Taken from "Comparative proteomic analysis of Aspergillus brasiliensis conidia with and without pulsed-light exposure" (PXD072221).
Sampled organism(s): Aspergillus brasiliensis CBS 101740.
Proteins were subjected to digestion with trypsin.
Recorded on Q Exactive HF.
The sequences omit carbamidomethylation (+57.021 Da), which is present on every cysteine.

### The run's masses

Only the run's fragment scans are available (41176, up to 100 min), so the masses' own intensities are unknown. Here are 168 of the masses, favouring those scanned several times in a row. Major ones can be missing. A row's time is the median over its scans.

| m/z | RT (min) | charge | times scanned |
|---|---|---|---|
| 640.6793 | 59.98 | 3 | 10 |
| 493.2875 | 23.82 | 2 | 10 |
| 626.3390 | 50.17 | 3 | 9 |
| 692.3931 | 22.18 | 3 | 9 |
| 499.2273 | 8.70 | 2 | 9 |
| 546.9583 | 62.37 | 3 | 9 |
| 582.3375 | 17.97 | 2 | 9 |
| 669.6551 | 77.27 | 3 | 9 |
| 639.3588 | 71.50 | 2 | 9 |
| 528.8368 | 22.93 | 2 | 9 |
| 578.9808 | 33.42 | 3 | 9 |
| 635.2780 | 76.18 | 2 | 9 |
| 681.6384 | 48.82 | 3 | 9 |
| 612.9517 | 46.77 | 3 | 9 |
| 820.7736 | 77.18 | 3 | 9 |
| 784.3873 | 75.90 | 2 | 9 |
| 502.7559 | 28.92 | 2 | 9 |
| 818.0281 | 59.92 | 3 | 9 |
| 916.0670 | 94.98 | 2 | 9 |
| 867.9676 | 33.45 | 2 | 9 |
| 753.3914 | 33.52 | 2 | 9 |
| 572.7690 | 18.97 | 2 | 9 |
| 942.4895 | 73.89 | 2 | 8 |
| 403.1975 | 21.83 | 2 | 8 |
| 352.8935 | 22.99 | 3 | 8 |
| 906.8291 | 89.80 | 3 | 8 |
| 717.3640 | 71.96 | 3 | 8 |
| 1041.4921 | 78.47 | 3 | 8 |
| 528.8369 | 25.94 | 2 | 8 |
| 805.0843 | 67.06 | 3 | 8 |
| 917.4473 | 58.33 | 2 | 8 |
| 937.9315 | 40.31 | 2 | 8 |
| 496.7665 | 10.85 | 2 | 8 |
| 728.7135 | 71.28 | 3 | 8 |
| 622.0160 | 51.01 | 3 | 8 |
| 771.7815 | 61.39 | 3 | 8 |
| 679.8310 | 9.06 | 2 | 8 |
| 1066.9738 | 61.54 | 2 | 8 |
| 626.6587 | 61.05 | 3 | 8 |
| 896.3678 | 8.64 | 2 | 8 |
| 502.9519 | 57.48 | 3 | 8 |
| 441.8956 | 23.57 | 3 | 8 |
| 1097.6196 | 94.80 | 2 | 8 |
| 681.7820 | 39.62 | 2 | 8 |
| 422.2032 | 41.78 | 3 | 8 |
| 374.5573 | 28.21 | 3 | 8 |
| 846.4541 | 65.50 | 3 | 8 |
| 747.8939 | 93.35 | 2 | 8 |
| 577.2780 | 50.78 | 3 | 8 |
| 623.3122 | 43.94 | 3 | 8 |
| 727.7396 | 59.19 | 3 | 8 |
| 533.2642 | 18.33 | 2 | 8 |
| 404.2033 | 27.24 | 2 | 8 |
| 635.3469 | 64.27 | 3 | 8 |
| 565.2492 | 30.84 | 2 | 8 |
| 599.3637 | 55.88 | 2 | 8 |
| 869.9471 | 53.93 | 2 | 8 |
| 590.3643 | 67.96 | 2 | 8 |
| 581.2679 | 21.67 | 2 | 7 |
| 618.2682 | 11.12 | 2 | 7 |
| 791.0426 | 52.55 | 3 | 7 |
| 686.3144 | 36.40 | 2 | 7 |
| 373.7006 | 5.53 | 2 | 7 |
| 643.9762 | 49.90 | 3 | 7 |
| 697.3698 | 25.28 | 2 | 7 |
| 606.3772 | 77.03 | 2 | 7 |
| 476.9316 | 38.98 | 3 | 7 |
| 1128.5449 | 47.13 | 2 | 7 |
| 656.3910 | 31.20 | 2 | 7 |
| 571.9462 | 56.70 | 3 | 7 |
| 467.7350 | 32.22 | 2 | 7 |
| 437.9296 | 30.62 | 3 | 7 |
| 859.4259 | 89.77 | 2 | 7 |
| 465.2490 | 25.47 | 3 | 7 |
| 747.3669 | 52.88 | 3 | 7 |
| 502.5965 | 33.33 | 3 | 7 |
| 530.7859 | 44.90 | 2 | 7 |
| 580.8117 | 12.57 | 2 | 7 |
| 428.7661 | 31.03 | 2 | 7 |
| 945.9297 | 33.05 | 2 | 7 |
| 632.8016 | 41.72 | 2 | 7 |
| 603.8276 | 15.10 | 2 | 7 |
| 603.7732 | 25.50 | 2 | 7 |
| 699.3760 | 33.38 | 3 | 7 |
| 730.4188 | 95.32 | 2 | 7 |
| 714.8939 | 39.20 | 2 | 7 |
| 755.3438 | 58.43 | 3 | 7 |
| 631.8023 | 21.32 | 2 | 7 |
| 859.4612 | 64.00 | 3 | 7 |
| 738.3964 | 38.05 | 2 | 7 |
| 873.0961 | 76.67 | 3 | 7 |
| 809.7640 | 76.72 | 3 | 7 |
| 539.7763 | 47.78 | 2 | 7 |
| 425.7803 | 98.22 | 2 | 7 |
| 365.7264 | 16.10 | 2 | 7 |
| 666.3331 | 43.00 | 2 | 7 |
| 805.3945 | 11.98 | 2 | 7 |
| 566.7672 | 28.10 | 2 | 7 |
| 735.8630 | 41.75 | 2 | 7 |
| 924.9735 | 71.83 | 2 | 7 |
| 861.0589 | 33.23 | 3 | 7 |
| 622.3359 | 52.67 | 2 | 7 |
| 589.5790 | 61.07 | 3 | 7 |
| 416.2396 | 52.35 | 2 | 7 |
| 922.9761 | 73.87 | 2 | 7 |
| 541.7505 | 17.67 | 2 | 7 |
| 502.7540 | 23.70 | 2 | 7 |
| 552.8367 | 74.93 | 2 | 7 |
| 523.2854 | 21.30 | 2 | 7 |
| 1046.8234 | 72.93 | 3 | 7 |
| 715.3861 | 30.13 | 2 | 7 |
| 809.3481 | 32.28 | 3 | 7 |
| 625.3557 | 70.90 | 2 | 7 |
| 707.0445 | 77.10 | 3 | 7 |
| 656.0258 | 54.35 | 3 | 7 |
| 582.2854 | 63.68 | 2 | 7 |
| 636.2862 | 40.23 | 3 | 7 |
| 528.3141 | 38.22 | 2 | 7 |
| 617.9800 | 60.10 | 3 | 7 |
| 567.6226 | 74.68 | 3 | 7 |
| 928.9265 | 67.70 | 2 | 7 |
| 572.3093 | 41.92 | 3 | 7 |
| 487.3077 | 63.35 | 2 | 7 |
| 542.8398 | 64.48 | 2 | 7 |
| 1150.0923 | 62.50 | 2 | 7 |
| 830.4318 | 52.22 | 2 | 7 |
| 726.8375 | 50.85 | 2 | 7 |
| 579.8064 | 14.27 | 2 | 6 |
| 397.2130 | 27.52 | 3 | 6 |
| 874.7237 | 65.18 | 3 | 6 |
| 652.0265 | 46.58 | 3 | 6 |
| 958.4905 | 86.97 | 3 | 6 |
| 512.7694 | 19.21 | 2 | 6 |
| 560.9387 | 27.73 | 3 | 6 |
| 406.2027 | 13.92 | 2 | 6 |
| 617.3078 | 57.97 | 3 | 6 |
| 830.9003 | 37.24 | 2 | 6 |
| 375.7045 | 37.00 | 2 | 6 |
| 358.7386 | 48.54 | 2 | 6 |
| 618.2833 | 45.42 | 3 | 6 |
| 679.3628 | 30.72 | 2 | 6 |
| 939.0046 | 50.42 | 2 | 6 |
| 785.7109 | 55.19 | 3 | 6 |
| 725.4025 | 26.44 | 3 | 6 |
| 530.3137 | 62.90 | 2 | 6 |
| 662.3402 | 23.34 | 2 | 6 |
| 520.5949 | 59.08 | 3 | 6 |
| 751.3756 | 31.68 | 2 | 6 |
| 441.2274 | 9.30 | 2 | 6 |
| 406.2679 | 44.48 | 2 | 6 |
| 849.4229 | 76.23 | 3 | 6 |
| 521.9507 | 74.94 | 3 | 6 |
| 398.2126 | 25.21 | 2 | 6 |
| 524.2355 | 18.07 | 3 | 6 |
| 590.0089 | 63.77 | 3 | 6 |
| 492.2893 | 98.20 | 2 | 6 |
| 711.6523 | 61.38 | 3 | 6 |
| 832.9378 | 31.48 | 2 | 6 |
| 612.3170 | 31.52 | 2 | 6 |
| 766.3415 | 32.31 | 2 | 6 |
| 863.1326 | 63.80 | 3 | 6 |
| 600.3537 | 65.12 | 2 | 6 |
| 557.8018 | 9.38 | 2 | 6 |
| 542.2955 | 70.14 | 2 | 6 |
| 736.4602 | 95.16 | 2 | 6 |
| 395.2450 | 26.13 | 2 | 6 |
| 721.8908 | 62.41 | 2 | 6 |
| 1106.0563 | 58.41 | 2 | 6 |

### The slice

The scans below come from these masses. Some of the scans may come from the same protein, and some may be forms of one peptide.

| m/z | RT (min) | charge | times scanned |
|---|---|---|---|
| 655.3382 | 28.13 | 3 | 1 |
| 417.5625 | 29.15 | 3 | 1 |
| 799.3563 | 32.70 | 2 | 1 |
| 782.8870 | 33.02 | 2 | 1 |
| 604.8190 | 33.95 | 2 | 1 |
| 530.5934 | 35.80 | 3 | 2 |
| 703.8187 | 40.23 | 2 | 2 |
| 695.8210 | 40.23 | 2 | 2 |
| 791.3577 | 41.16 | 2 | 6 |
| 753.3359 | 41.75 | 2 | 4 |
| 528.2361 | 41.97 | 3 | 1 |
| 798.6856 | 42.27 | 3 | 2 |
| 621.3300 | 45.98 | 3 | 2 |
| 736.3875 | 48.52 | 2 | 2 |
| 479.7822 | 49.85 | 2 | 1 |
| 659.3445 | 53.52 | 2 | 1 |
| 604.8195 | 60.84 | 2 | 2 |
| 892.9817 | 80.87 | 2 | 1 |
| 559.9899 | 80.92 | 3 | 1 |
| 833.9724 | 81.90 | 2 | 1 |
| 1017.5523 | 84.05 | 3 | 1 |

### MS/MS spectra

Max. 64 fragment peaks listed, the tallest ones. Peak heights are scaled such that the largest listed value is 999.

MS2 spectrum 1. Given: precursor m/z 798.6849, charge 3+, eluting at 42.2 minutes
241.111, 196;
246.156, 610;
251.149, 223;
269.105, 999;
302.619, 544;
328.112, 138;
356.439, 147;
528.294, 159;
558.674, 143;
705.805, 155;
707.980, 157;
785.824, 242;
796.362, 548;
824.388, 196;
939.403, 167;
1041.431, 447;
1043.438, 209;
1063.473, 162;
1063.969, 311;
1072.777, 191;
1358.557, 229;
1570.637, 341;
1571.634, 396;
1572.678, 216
Marked peaks:
ion	m/z
y_2	246.156
y_8	796.362
y_14	1358.557
y_16	1570.637
y_16^2	785.824
y_19^2	939.403
y_21^2	1063.473
b_2	269.105
b_7	824.388
a_2	241.111
internal LH	251.149
y_21^2 iso1	1063.969
y_16 iso1	1571.634
Top hit: MHTFGLHPDGPFGGM[Oxidation]GGSAYDAR, good
Source protein: Jacalin-type lectin domain-containing protein (ASPBRDRAFT_59581, A0A1L9U538)

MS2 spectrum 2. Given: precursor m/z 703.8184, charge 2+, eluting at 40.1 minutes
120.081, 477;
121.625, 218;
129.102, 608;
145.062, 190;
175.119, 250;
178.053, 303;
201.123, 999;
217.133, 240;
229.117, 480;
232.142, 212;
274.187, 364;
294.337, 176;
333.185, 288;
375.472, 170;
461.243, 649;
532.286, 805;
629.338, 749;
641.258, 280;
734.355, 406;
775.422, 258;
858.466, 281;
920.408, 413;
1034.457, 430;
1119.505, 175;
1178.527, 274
Marked peaks:
ion	m/z
y_1	175.119
y_2	232.142
y_3	333.185
y_5	461.243
y_6	532.286
y_7	734.355
y_9	920.408
y_10	1034.457
y_12	1178.527
b_2	229.117
a_2	201.123
internal GS	145.062
Top hit: DLGSNGEW[Oxidation]AGATGR, good
Source protein: Jacalin-type lectin domain-containing protein (ASPBRDRAFT_59581, A0A1L9U538)

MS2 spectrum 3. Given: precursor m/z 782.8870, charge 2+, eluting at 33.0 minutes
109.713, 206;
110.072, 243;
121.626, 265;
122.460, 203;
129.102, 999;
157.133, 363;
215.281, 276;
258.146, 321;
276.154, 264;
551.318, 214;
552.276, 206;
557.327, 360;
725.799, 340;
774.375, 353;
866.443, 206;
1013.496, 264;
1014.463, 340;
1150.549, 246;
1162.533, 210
Marked peaks:
ion	m/z
y_2	276.154
y_4	551.318
y_8	1013.496
y_9	1150.549
b_5	552.276
y_1-H2O	129.102
y_2-H2O	258.146
a_2	157.133
prec-NH3^2	774.375
H immonium	110.072
Top hit: ALTEHFADEFKEK, good
Source protein: Uncharacterized protein (ASPBRDRAFT_671211, A0A1L9UPN0)

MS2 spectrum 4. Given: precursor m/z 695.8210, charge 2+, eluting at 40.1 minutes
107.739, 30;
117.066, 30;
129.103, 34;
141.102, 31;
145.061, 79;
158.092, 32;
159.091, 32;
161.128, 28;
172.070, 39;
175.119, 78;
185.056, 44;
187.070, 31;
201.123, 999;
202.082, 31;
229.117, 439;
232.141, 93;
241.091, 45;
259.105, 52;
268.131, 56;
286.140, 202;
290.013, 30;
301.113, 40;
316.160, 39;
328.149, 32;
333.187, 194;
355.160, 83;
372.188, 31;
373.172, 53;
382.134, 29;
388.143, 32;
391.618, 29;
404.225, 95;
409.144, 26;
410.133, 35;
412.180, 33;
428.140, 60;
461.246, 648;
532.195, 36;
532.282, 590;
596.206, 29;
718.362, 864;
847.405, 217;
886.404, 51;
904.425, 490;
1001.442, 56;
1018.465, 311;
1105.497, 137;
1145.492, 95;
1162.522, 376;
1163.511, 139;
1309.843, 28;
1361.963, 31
Against scan 2, this peptide measures about 15.99 Da lighter. The peaks in common include scan 2's b_2, y_1, y_2, y_3, y_5 and y_6. Moved by the same mass: scan 2's y_7 to 718.362, y_9 to 904.425, y_10 to 1018.465, y_12 to 1162.522.
Marked peaks:
ion	m/z
y_1	175.119
y_2	232.141
y_3	333.187
y_4	404.225
y_5	461.246
y_6	532.282
y_7	718.362
y_8	847.405
y_9	904.425
y_10	1018.465
y_11	1105.497
y_12	1162.522
b_2	229.117
b_3	286.140
b_4	373.172
y_1-NH3	158.092
y_3-NH3	316.160
y_10-NH3	1001.442
y_12-NH3	1145.492
b_3-H2O	268.131
b_4-H2O	355.160
a_2	201.123
internal GS-CO	117.066
internal GS	145.061
internal NG	172.070
internal GE	187.070
internal SN	202.082
internal GSN-H2O	241.091
internal GSN	259.105
internal NGE	301.113
internal LGSN	372.188
internal SNGE	388.143
W immonium	159.091
Top hit: DLGSNGEWAGATGR, firm
Source protein: Jacalin-type lectin domain-containing protein (ASPBRDRAFT_59581, A0A1L9U538)

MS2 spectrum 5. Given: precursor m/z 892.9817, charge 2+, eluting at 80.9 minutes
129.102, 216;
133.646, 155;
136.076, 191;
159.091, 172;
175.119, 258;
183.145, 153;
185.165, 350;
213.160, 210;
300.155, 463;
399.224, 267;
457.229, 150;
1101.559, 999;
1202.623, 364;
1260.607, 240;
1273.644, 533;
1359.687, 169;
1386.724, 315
Marked peaks:
ion	m/z
y_1	175.119
y_9	1101.559
y_10	1202.623
y_11	1273.644
y_12	1386.724
b_3	300.155
b_4	399.224
internal LV-CO	185.165
internal LV	213.160
W immonium	159.091
Top hit: ADLVLATPTQWDVLSR, good
Source protein: RNA helicase (ASPBRDRAFT_42964, A0A1L9UIZ0)

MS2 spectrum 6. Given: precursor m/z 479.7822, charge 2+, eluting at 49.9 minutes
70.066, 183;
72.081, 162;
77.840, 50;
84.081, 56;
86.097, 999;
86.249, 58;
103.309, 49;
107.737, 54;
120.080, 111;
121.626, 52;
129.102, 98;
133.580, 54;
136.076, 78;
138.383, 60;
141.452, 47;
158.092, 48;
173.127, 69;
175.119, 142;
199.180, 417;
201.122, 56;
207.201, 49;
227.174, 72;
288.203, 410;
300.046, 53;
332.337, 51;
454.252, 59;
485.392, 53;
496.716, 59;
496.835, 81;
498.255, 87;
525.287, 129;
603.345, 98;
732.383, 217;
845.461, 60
Marked peaks:
ion	m/z
y_1	175.119
y_2	288.203
y_5	603.345
y_6	732.383
y_7	845.461
b_2	227.174
y_1-NH3	158.092
a_2	199.180
internal SI-CO	173.127
internal SI	201.122
L/I immonium	86.097
Top hit: LLESIDIR, good; LLTEVVER, speculative
Source protein: Proteasome subunit beta (ASPBRDRAFT_208477, A0A1L9UGI7)

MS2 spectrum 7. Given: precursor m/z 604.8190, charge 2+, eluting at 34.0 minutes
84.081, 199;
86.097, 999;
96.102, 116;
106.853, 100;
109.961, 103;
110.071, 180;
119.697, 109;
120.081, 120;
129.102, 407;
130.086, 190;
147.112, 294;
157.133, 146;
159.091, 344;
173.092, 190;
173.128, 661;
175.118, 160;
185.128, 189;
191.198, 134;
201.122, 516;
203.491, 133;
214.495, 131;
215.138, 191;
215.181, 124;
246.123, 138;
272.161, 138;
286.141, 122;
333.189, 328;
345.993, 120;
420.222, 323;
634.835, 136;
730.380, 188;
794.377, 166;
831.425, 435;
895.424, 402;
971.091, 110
Marked peaks:
ion	m/z
y_1	175.118
y_3	333.189
y_7	794.377
y_8	895.424
b_2	201.122
y_7-CH4SO	730.380
y_8-CH4SO	831.425
a_2	173.128
internal LAS	272.161
L/I immonium	86.097
Top hit: SLITSNM[Oxidation]LASR, firm
Source protein: PCI domain-containing protein (ASPBRDRAFT_190948, A0A1L9V1I8)

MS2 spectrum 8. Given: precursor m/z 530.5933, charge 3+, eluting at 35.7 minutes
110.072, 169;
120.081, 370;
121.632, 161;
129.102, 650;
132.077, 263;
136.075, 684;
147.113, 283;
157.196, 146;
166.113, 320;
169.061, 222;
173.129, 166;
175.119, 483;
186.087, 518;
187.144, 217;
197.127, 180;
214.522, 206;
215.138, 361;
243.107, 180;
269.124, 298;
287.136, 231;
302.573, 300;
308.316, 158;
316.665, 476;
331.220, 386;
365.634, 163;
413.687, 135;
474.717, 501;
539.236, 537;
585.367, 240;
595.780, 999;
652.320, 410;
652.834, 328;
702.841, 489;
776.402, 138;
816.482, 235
Marked peaks:
ion	m/z
y_1	175.119
y_2	331.220
y_2^2	166.113
y_4^2	316.665
y_8^2	474.717
y_9^2	539.236
y_10^2	595.780
y_11^2	652.320
y_12^2	702.841
b_2	186.087
b_3	287.136
b_2-NH3	169.061
b_3-H2O	269.124
internal TL-CO	187.144
internal TL-H2O	197.127
internal TL	215.138
Top hit: ANTLIESGGDWDRR, firm
Source protein: PCI domain-containing protein (ASPBRDRAFT_190948, A0A1L9V1I8)

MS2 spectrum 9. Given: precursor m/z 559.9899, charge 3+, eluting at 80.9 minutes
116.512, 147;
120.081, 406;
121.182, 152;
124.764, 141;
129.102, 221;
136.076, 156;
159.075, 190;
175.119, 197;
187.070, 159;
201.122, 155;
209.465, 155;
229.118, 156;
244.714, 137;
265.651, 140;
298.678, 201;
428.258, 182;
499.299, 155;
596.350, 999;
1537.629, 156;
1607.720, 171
Marked peaks:
ion	m/z
y_1	175.119
y_4	428.258
y_5	499.299
y_6	596.350
y_6^2	298.678
b_2	187.070
a_2	159.075
Top hit: DALAGSEIVLIPAGVPR, good
Source protein: Malate dehydrogenase (ASPBRDRAFT_29325, A0A1L9ULA4)

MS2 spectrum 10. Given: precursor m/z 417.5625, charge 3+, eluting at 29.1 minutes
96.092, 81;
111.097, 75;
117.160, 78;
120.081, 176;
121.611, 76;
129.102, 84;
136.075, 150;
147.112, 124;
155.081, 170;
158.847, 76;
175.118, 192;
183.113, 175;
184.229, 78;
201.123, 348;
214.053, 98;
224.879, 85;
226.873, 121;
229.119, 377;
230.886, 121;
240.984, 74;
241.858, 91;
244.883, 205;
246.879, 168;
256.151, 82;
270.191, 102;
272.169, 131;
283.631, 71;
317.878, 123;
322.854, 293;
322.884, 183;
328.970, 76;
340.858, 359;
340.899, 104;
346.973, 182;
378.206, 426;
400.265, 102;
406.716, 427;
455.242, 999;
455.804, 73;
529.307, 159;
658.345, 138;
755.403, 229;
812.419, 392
Marked peaks:
ion	m/z
y_1	175.118
y_2	272.169
y_3	400.265
y_4	529.307
y_5	658.345
y_6	755.403
y_6^2	378.206
y_7	812.419
y_7^2	406.716
y_8^2	455.242
b_2	229.119
y_4-H2O^2	256.151
a_2	201.123
internal PG	155.081
Top hit: LDLPGPEEKPR, firm
Source protein: Uncharacterized protein (ASPBRDRAFT_671211, A0A1L9UPN0)

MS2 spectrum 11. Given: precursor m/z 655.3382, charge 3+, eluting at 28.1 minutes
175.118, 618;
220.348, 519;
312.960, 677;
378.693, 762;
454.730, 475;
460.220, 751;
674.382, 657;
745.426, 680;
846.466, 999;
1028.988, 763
Marked peaks:
ion	m/z
y_1	175.118
y_6	674.382
y_7	745.426
y_8	846.466
b_6^2	378.693
b_7^2	460.220
Top hit: YAVRHEYAQTATDVIAR, good
Source protein: Glycerol-3-phosphate dehydrogenase (ASPBRDRAFT_122007, A0A1L9URF5)

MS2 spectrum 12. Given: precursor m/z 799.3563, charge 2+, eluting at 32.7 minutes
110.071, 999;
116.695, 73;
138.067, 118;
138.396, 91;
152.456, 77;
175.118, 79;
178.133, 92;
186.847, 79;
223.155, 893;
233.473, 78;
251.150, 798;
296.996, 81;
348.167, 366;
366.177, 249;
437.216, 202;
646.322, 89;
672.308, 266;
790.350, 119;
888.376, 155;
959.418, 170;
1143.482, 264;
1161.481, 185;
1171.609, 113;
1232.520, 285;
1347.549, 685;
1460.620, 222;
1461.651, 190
Marked peaks:
ion	m/z
y_1	175.118
y_5	672.308
y_7	888.376
y_8	959.418
y_9	1161.481
y_10	1232.520
y_11	1347.549
y_12	1460.620
b_2	251.150
b_3	366.177
b_4	437.216
y_9-H2O	1143.482
b_3-H2O	348.167
a_2	223.155
prec-H2O^2	790.350
H immonium	110.071
Top hit: HLDAW[Oxidation]ATDYNGYR, good
Source protein: Jacalin-type lectin domain-containing protein (ASPBRDRAFT_59581, A0A1L9U538)

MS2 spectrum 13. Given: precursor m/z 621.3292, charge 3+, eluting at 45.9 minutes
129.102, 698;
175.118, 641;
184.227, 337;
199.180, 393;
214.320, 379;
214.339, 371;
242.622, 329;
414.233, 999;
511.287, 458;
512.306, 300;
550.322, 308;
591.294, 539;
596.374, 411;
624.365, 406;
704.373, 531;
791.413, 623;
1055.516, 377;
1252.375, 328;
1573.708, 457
Marked peaks:
ion	m/z
y_5	591.294
y_6	704.373
y_7	791.413
b_4	414.233
b_5	511.287
b_6	624.365
y_1-H2O	129.102
a_6	596.374
Top hit: KGDLPISTGTTSIDESLK, good
Source protein: Uncharacterized protein (ASPBRDRAFT_671211, A0A1L9UPN0)

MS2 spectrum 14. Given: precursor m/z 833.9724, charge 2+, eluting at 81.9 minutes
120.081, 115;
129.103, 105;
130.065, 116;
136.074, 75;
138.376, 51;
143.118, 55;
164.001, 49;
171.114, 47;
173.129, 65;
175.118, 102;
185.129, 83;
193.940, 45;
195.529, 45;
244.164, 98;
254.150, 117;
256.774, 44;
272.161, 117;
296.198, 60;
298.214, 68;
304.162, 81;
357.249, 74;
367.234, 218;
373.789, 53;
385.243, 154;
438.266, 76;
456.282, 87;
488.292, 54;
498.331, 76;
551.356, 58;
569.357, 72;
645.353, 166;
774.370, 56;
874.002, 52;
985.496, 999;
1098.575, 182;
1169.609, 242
Marked peaks:
ion	m/z
y_1	175.118
y_2	304.162
y_5	645.353
y_8	985.496
y_9	1098.575
y_10	1169.609
b_2	185.129
b_3	272.161
b_4	385.243
b_5	498.331
b_6	569.357
b_3-H2O	254.150
b_4-H2O	367.234
b_6-H2O	551.356
a_3	244.164
a_4	357.249
internal LLA	298.214
Top hit: LASLLAIPQN[Deamidated]VLEER, fair; LASLLAIPQ[Deamidated]NVLEER, speculative
Source protein: Cyanate hydratase (cyn1, A0A1L9U5J5)

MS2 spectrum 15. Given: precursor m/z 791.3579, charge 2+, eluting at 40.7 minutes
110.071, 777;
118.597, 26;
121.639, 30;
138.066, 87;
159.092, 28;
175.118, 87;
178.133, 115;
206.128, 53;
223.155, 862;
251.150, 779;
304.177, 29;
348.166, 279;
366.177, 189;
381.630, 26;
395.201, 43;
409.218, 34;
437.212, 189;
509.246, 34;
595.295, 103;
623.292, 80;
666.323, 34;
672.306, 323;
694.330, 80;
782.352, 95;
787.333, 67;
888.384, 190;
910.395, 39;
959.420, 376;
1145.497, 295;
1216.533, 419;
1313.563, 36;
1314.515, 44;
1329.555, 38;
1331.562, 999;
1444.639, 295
Relative to scan 12, the neutral mass is about 16.00 Da lighter. The peaks in common include that scan's b_2, b_3, b_4, y_1, y_5, y_7 and y_8. Shifted by that mass: that scan's y_9 to 1145.497, y_10 to 1216.533, y_11 to 1331.562, y_12 to 1444.639.
Marked peaks:
ion	m/z
y_1	175.118
y_3	395.201
y_4	509.246
y_5	672.306
y_6	787.333
y_7	888.384
y_8	959.420
y_9	1145.497
y_10	1216.533
y_11	1331.562
y_12	1444.639
b_2	251.150
b_3	366.177
b_4	437.212
b_5	623.292
b_6	694.330
b_8	910.395
y_11-H2O	1313.563
b_3-H2O	348.166
a_2	223.155
a_4	409.218
a_5	595.295
prec-H2O^2	782.352
H immonium	110.071
W immonium	159.092
Top hit: HLDAWATDYNGYR, firm
Source protein: Jacalin-type lectin domain-containing protein (ASPBRDRAFT_59581, A0A1L9U538)

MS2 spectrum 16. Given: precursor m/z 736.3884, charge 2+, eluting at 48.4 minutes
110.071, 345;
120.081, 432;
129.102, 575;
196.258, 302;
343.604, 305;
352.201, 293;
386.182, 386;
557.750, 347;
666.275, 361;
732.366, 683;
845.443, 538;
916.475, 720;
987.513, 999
Marked peaks:
ion	m/z
y_7	732.366
y_8	845.443
y_9	916.475
y_10	987.513
b_3	386.182
Top hit: AWQVAALSSPTNAR, good
Source protein: Glycerol-3-phosphate dehydrogenase (ASPBRDRAFT_122007, A0A1L9URF5)

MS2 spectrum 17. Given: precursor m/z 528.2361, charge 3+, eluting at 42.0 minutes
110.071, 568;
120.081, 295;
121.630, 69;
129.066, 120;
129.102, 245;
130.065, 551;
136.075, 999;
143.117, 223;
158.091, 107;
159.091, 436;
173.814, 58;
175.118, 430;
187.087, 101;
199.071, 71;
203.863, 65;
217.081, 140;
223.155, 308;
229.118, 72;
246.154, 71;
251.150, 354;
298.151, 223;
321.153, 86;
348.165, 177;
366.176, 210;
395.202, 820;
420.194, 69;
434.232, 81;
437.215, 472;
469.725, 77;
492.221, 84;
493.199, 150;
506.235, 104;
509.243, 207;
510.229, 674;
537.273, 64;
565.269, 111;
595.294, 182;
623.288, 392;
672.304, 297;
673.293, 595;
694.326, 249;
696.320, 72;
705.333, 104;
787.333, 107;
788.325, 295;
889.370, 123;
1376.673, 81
Relative to scan 15, the neutral mass is about 0.99 Da heavier. Recurring here: scan 15's b_2, b_3, b_4, b_5, b_6, y_1 and y_3. Moved by the same mass: that scan's y_4 to 510.229, y_5 to 673.293, y_6 to 788.325, y_7 to 889.370.
Marked peaks:
ion	m/z
y_1	175.118
y_3	395.202
y_4	510.229
y_5	673.293
y_6	788.325
y_7	889.370
b_2	251.150
b_3	366.176
b_4	437.215
b_5	623.288
b_6	694.326
y_1-NH3	158.091
y_2-NH3	321.153
y_4-H2O	492.221
y_4-NH3	493.199
b_3-H2O	348.165
a_2	223.155
a_5	595.294
internal TD-H2O	199.071
internal TD	217.081
internal LD	229.118
H immonium	110.071
Y immonium	136.075
W immonium	159.091
Top hit: HLDAWATDYN[Deamidated]GYR, firm
Source protein: Jacalin-type lectin domain-containing protein (ASPBRDRAFT_59581, A0A1L9U538)

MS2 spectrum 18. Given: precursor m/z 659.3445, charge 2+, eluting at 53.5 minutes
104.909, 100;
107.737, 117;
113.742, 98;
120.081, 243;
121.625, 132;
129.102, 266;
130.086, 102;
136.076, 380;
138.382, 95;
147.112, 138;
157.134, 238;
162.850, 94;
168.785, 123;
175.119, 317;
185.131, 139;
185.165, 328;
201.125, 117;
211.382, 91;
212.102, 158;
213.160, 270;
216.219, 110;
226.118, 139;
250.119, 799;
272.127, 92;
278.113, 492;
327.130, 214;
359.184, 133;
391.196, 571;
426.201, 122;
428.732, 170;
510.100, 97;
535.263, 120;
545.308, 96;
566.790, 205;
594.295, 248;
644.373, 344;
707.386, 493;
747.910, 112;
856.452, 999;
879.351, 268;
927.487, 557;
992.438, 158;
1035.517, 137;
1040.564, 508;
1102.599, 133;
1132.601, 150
Marked peaks:
ion	m/z
y_1	175.119
y_5	644.373
y_7	856.452
y_7^2	428.732
y_8	927.487
y_9	1040.564
b_2	278.113
b_3	391.196
a_2	250.119
Y immonium	136.076
Top hit: NYLAPDINIER, firm
Source protein: Glycerol-3-phosphate dehydrogenase (ASPBRDRAFT_122007, A0A1L9URF5)

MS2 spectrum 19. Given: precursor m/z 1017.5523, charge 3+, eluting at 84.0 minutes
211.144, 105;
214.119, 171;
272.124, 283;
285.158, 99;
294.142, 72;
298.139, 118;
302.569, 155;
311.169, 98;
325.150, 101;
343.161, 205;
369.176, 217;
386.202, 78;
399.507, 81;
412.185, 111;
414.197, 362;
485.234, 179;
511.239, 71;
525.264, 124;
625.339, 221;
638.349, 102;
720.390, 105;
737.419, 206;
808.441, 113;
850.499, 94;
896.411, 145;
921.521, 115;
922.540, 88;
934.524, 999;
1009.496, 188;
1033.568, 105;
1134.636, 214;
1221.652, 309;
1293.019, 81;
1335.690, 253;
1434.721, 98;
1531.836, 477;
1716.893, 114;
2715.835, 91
Marked peaks:
ion	m/z
y_8	934.524
y_10	1134.636
y_14	1531.836
b_3	214.119
b_4	343.161
b_5	414.197
b_6	485.234
b_10	896.411
b_11	1009.496
b_13	1221.652
b_4-H2O	325.150
a_5	386.202
internal PI	211.144
internal AAE	272.124
internal APE	298.139
internal NPV	311.169
internal EAAP	369.176
internal PEAN	412.185
internal PEANI	525.264
internal PEANIL	638.349
Top hit: AAAEAAPEANILVIANPVNSTVPIVSEVYK, good
Source protein: Malate dehydrogenase (ASPBRDRAFT_29325, A0A1L9ULA4)

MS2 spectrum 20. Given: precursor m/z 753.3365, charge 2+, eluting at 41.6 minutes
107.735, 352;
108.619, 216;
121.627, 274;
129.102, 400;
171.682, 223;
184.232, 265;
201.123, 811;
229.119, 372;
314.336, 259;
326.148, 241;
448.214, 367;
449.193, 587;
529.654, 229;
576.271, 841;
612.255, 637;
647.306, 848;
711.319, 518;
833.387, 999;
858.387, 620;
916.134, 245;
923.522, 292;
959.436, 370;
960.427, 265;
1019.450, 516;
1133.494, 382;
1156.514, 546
Compared with scan 4, this peptide measures about 115.03 Da heavier. Shared peaks include scan 4's b_2. Shifted by that mass: that scan's y_3 to 448.214 (y_4 here), y_5 to 576.271 (y_6 here), y_6 to 647.306 (y_7 here), y_7 to 833.387 (y_8 here), y_9 to 1019.450 (y_10 here).
Marked peaks:
ion	m/z
y_4	448.214
y_6	576.271
y_7	647.306
y_8	833.387
y_10	1019.450
y_11	1133.494
b_2	229.119
a_2	201.123
Top hit: DLGSNGEWAGATGRD, firm
Source protein: Jacalin-type lectin domain-containing protein (ASPBRDRAFT_59581, A0A1L9U538)

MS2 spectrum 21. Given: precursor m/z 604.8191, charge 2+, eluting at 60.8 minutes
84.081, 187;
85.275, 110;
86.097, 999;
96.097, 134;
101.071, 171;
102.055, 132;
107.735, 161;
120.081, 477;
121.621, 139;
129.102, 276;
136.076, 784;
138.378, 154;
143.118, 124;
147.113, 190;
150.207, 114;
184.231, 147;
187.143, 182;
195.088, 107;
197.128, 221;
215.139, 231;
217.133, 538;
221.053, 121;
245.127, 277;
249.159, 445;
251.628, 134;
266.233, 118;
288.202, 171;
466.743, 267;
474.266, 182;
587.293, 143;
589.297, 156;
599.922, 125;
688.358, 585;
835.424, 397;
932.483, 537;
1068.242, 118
Marked peaks:
ion	m/z
y_2	288.202
y_4	474.266
y_5	589.297
y_6	688.358
y_7	835.424
y_8	932.483
y_8^2	466.743
a_2	249.159
internal PF-CO	217.133
internal PF	245.127
L/I immonium	86.097
E immonium	102.055
F immonium	120.081
Y immonium	136.076
Top hit: LYPFVDGEIR, firm
Source protein: Glycerol-3-phosphate dehydrogenase (ASPBRDRAFT_122007, A0A1L9URF5)

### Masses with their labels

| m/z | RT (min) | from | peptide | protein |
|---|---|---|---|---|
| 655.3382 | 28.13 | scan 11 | YAVRHEYAQTATDVIAR | Glycerol-3-phosphate dehydrogenase (A0A1L9URF5) |
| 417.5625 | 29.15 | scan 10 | LDLPGPEEKPR | Uncharacterized protein (A0A1L9UPN0) |
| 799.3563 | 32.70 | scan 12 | HLDAW[Oxidation]ATDYNGYR | Jacalin-type lectin domain-containing protein (A0A1L9U538) |
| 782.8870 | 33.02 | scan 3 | ALTEHFADEFKEK | Uncharacterized protein (A0A1L9UPN0) |
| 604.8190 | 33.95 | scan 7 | SLITSNM[Oxidation]LASR | PCI domain-containing protein (A0A1L9V1I8) |
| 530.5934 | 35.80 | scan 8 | ANTLIESGGDWDRR | PCI domain-containing protein (A0A1L9V1I8) |
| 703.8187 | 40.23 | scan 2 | DLGSNGEW[Oxidation]AGATGR | Jacalin-type lectin domain-containing protein (A0A1L9U538) |
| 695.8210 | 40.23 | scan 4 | DLGSNGEWAGATGR | Jacalin-type lectin domain-containing protein (A0A1L9U538) |
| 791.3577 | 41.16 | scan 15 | HLDAWATDYNGYR | Jacalin-type lectin domain-containing protein (A0A1L9U538) |
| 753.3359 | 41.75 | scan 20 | DLGSNGEWAGATGRD | Jacalin-type lectin domain-containing protein (A0A1L9U538) |
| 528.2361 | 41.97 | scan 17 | HLDAWATDYN[Deamidated]GYR | Jacalin-type lectin domain-containing protein (A0A1L9U538) |
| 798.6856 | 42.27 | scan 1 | MHTFGLHPDGPFGGM[Oxidation]GGSAYDAR | Jacalin-type lectin domain-containing protein (A0A1L9U538) |
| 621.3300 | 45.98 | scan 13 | KGDLPISTGTTSIDESLK | Uncharacterized protein (A0A1L9UPN0) |
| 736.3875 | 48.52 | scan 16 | AWQVAALSSPTNAR | Glycerol-3-phosphate dehydrogenase (A0A1L9URF5) |
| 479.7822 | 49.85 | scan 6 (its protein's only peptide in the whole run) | LLESIDIR | Proteasome subunit beta (A0A1L9UGI7) (rests on one peptide) |
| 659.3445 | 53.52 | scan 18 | NYLAPDINIER | Glycerol-3-phosphate dehydrogenase (A0A1L9URF5) |
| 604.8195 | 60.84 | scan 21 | LYPFVDGEIR | Glycerol-3-phosphate dehydrogenase (A0A1L9URF5) |
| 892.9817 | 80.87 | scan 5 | ADLVLATPTQWDVLSR | RNA helicase (A0A1L9UIZ0) |
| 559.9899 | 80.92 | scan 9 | DALAGSEIVLIPAGVPR | Malate dehydrogenase (A0A1L9ULA4) |
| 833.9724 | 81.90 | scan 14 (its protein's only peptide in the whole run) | LASLLAIPQN[Deamidated]VLEER (site uncertain) | cyn1 (rests on one peptide) |
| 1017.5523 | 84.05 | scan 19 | AAAEAAPEANILVIANPVNSTVPIVSEVYK | Malate dehydrogenase (A0A1L9ULA4) |

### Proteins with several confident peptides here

- Scans 1, 2, 4, 12, 15, 17 and 20: 4 peptides of Jacalin-type lectin domain-containing protein (ASPBRDRAFT_59581, A0A1L9U538). These scans cover residues 1-23, 31-43 and 124-138 of its 156 residues.
- Scans 3, 10 and 13: 3 peptides of Uncharacterized protein (ASPBRDRAFT_671211, A0A1L9UPN0). These scans cover residues 185-195, 238-250 and 537-554 of its 712 residues.
- Scans 7 and 8: 2 peptides of PCI domain-containing protein (ASPBRDRAFT_190948, A0A1L9V1I8). These scans cover residues 77-87 and 196-209 of its 488 residues.
- Scans 9 and 19: 2 peptides of Malate dehydrogenase (ASPBRDRAFT_29325, A0A1L9ULA4). These scans cover residues 88-104 and 127-156 of its 340 residues.
- Scans 11, 16, 18 and 21: 4 peptides of Glycerol-3-phosphate dehydrogenase (ASPBRDRAFT_122007, A0A1L9URF5). These scans cover residues 396-406, 545-558 and 569-595 of its 711 residues.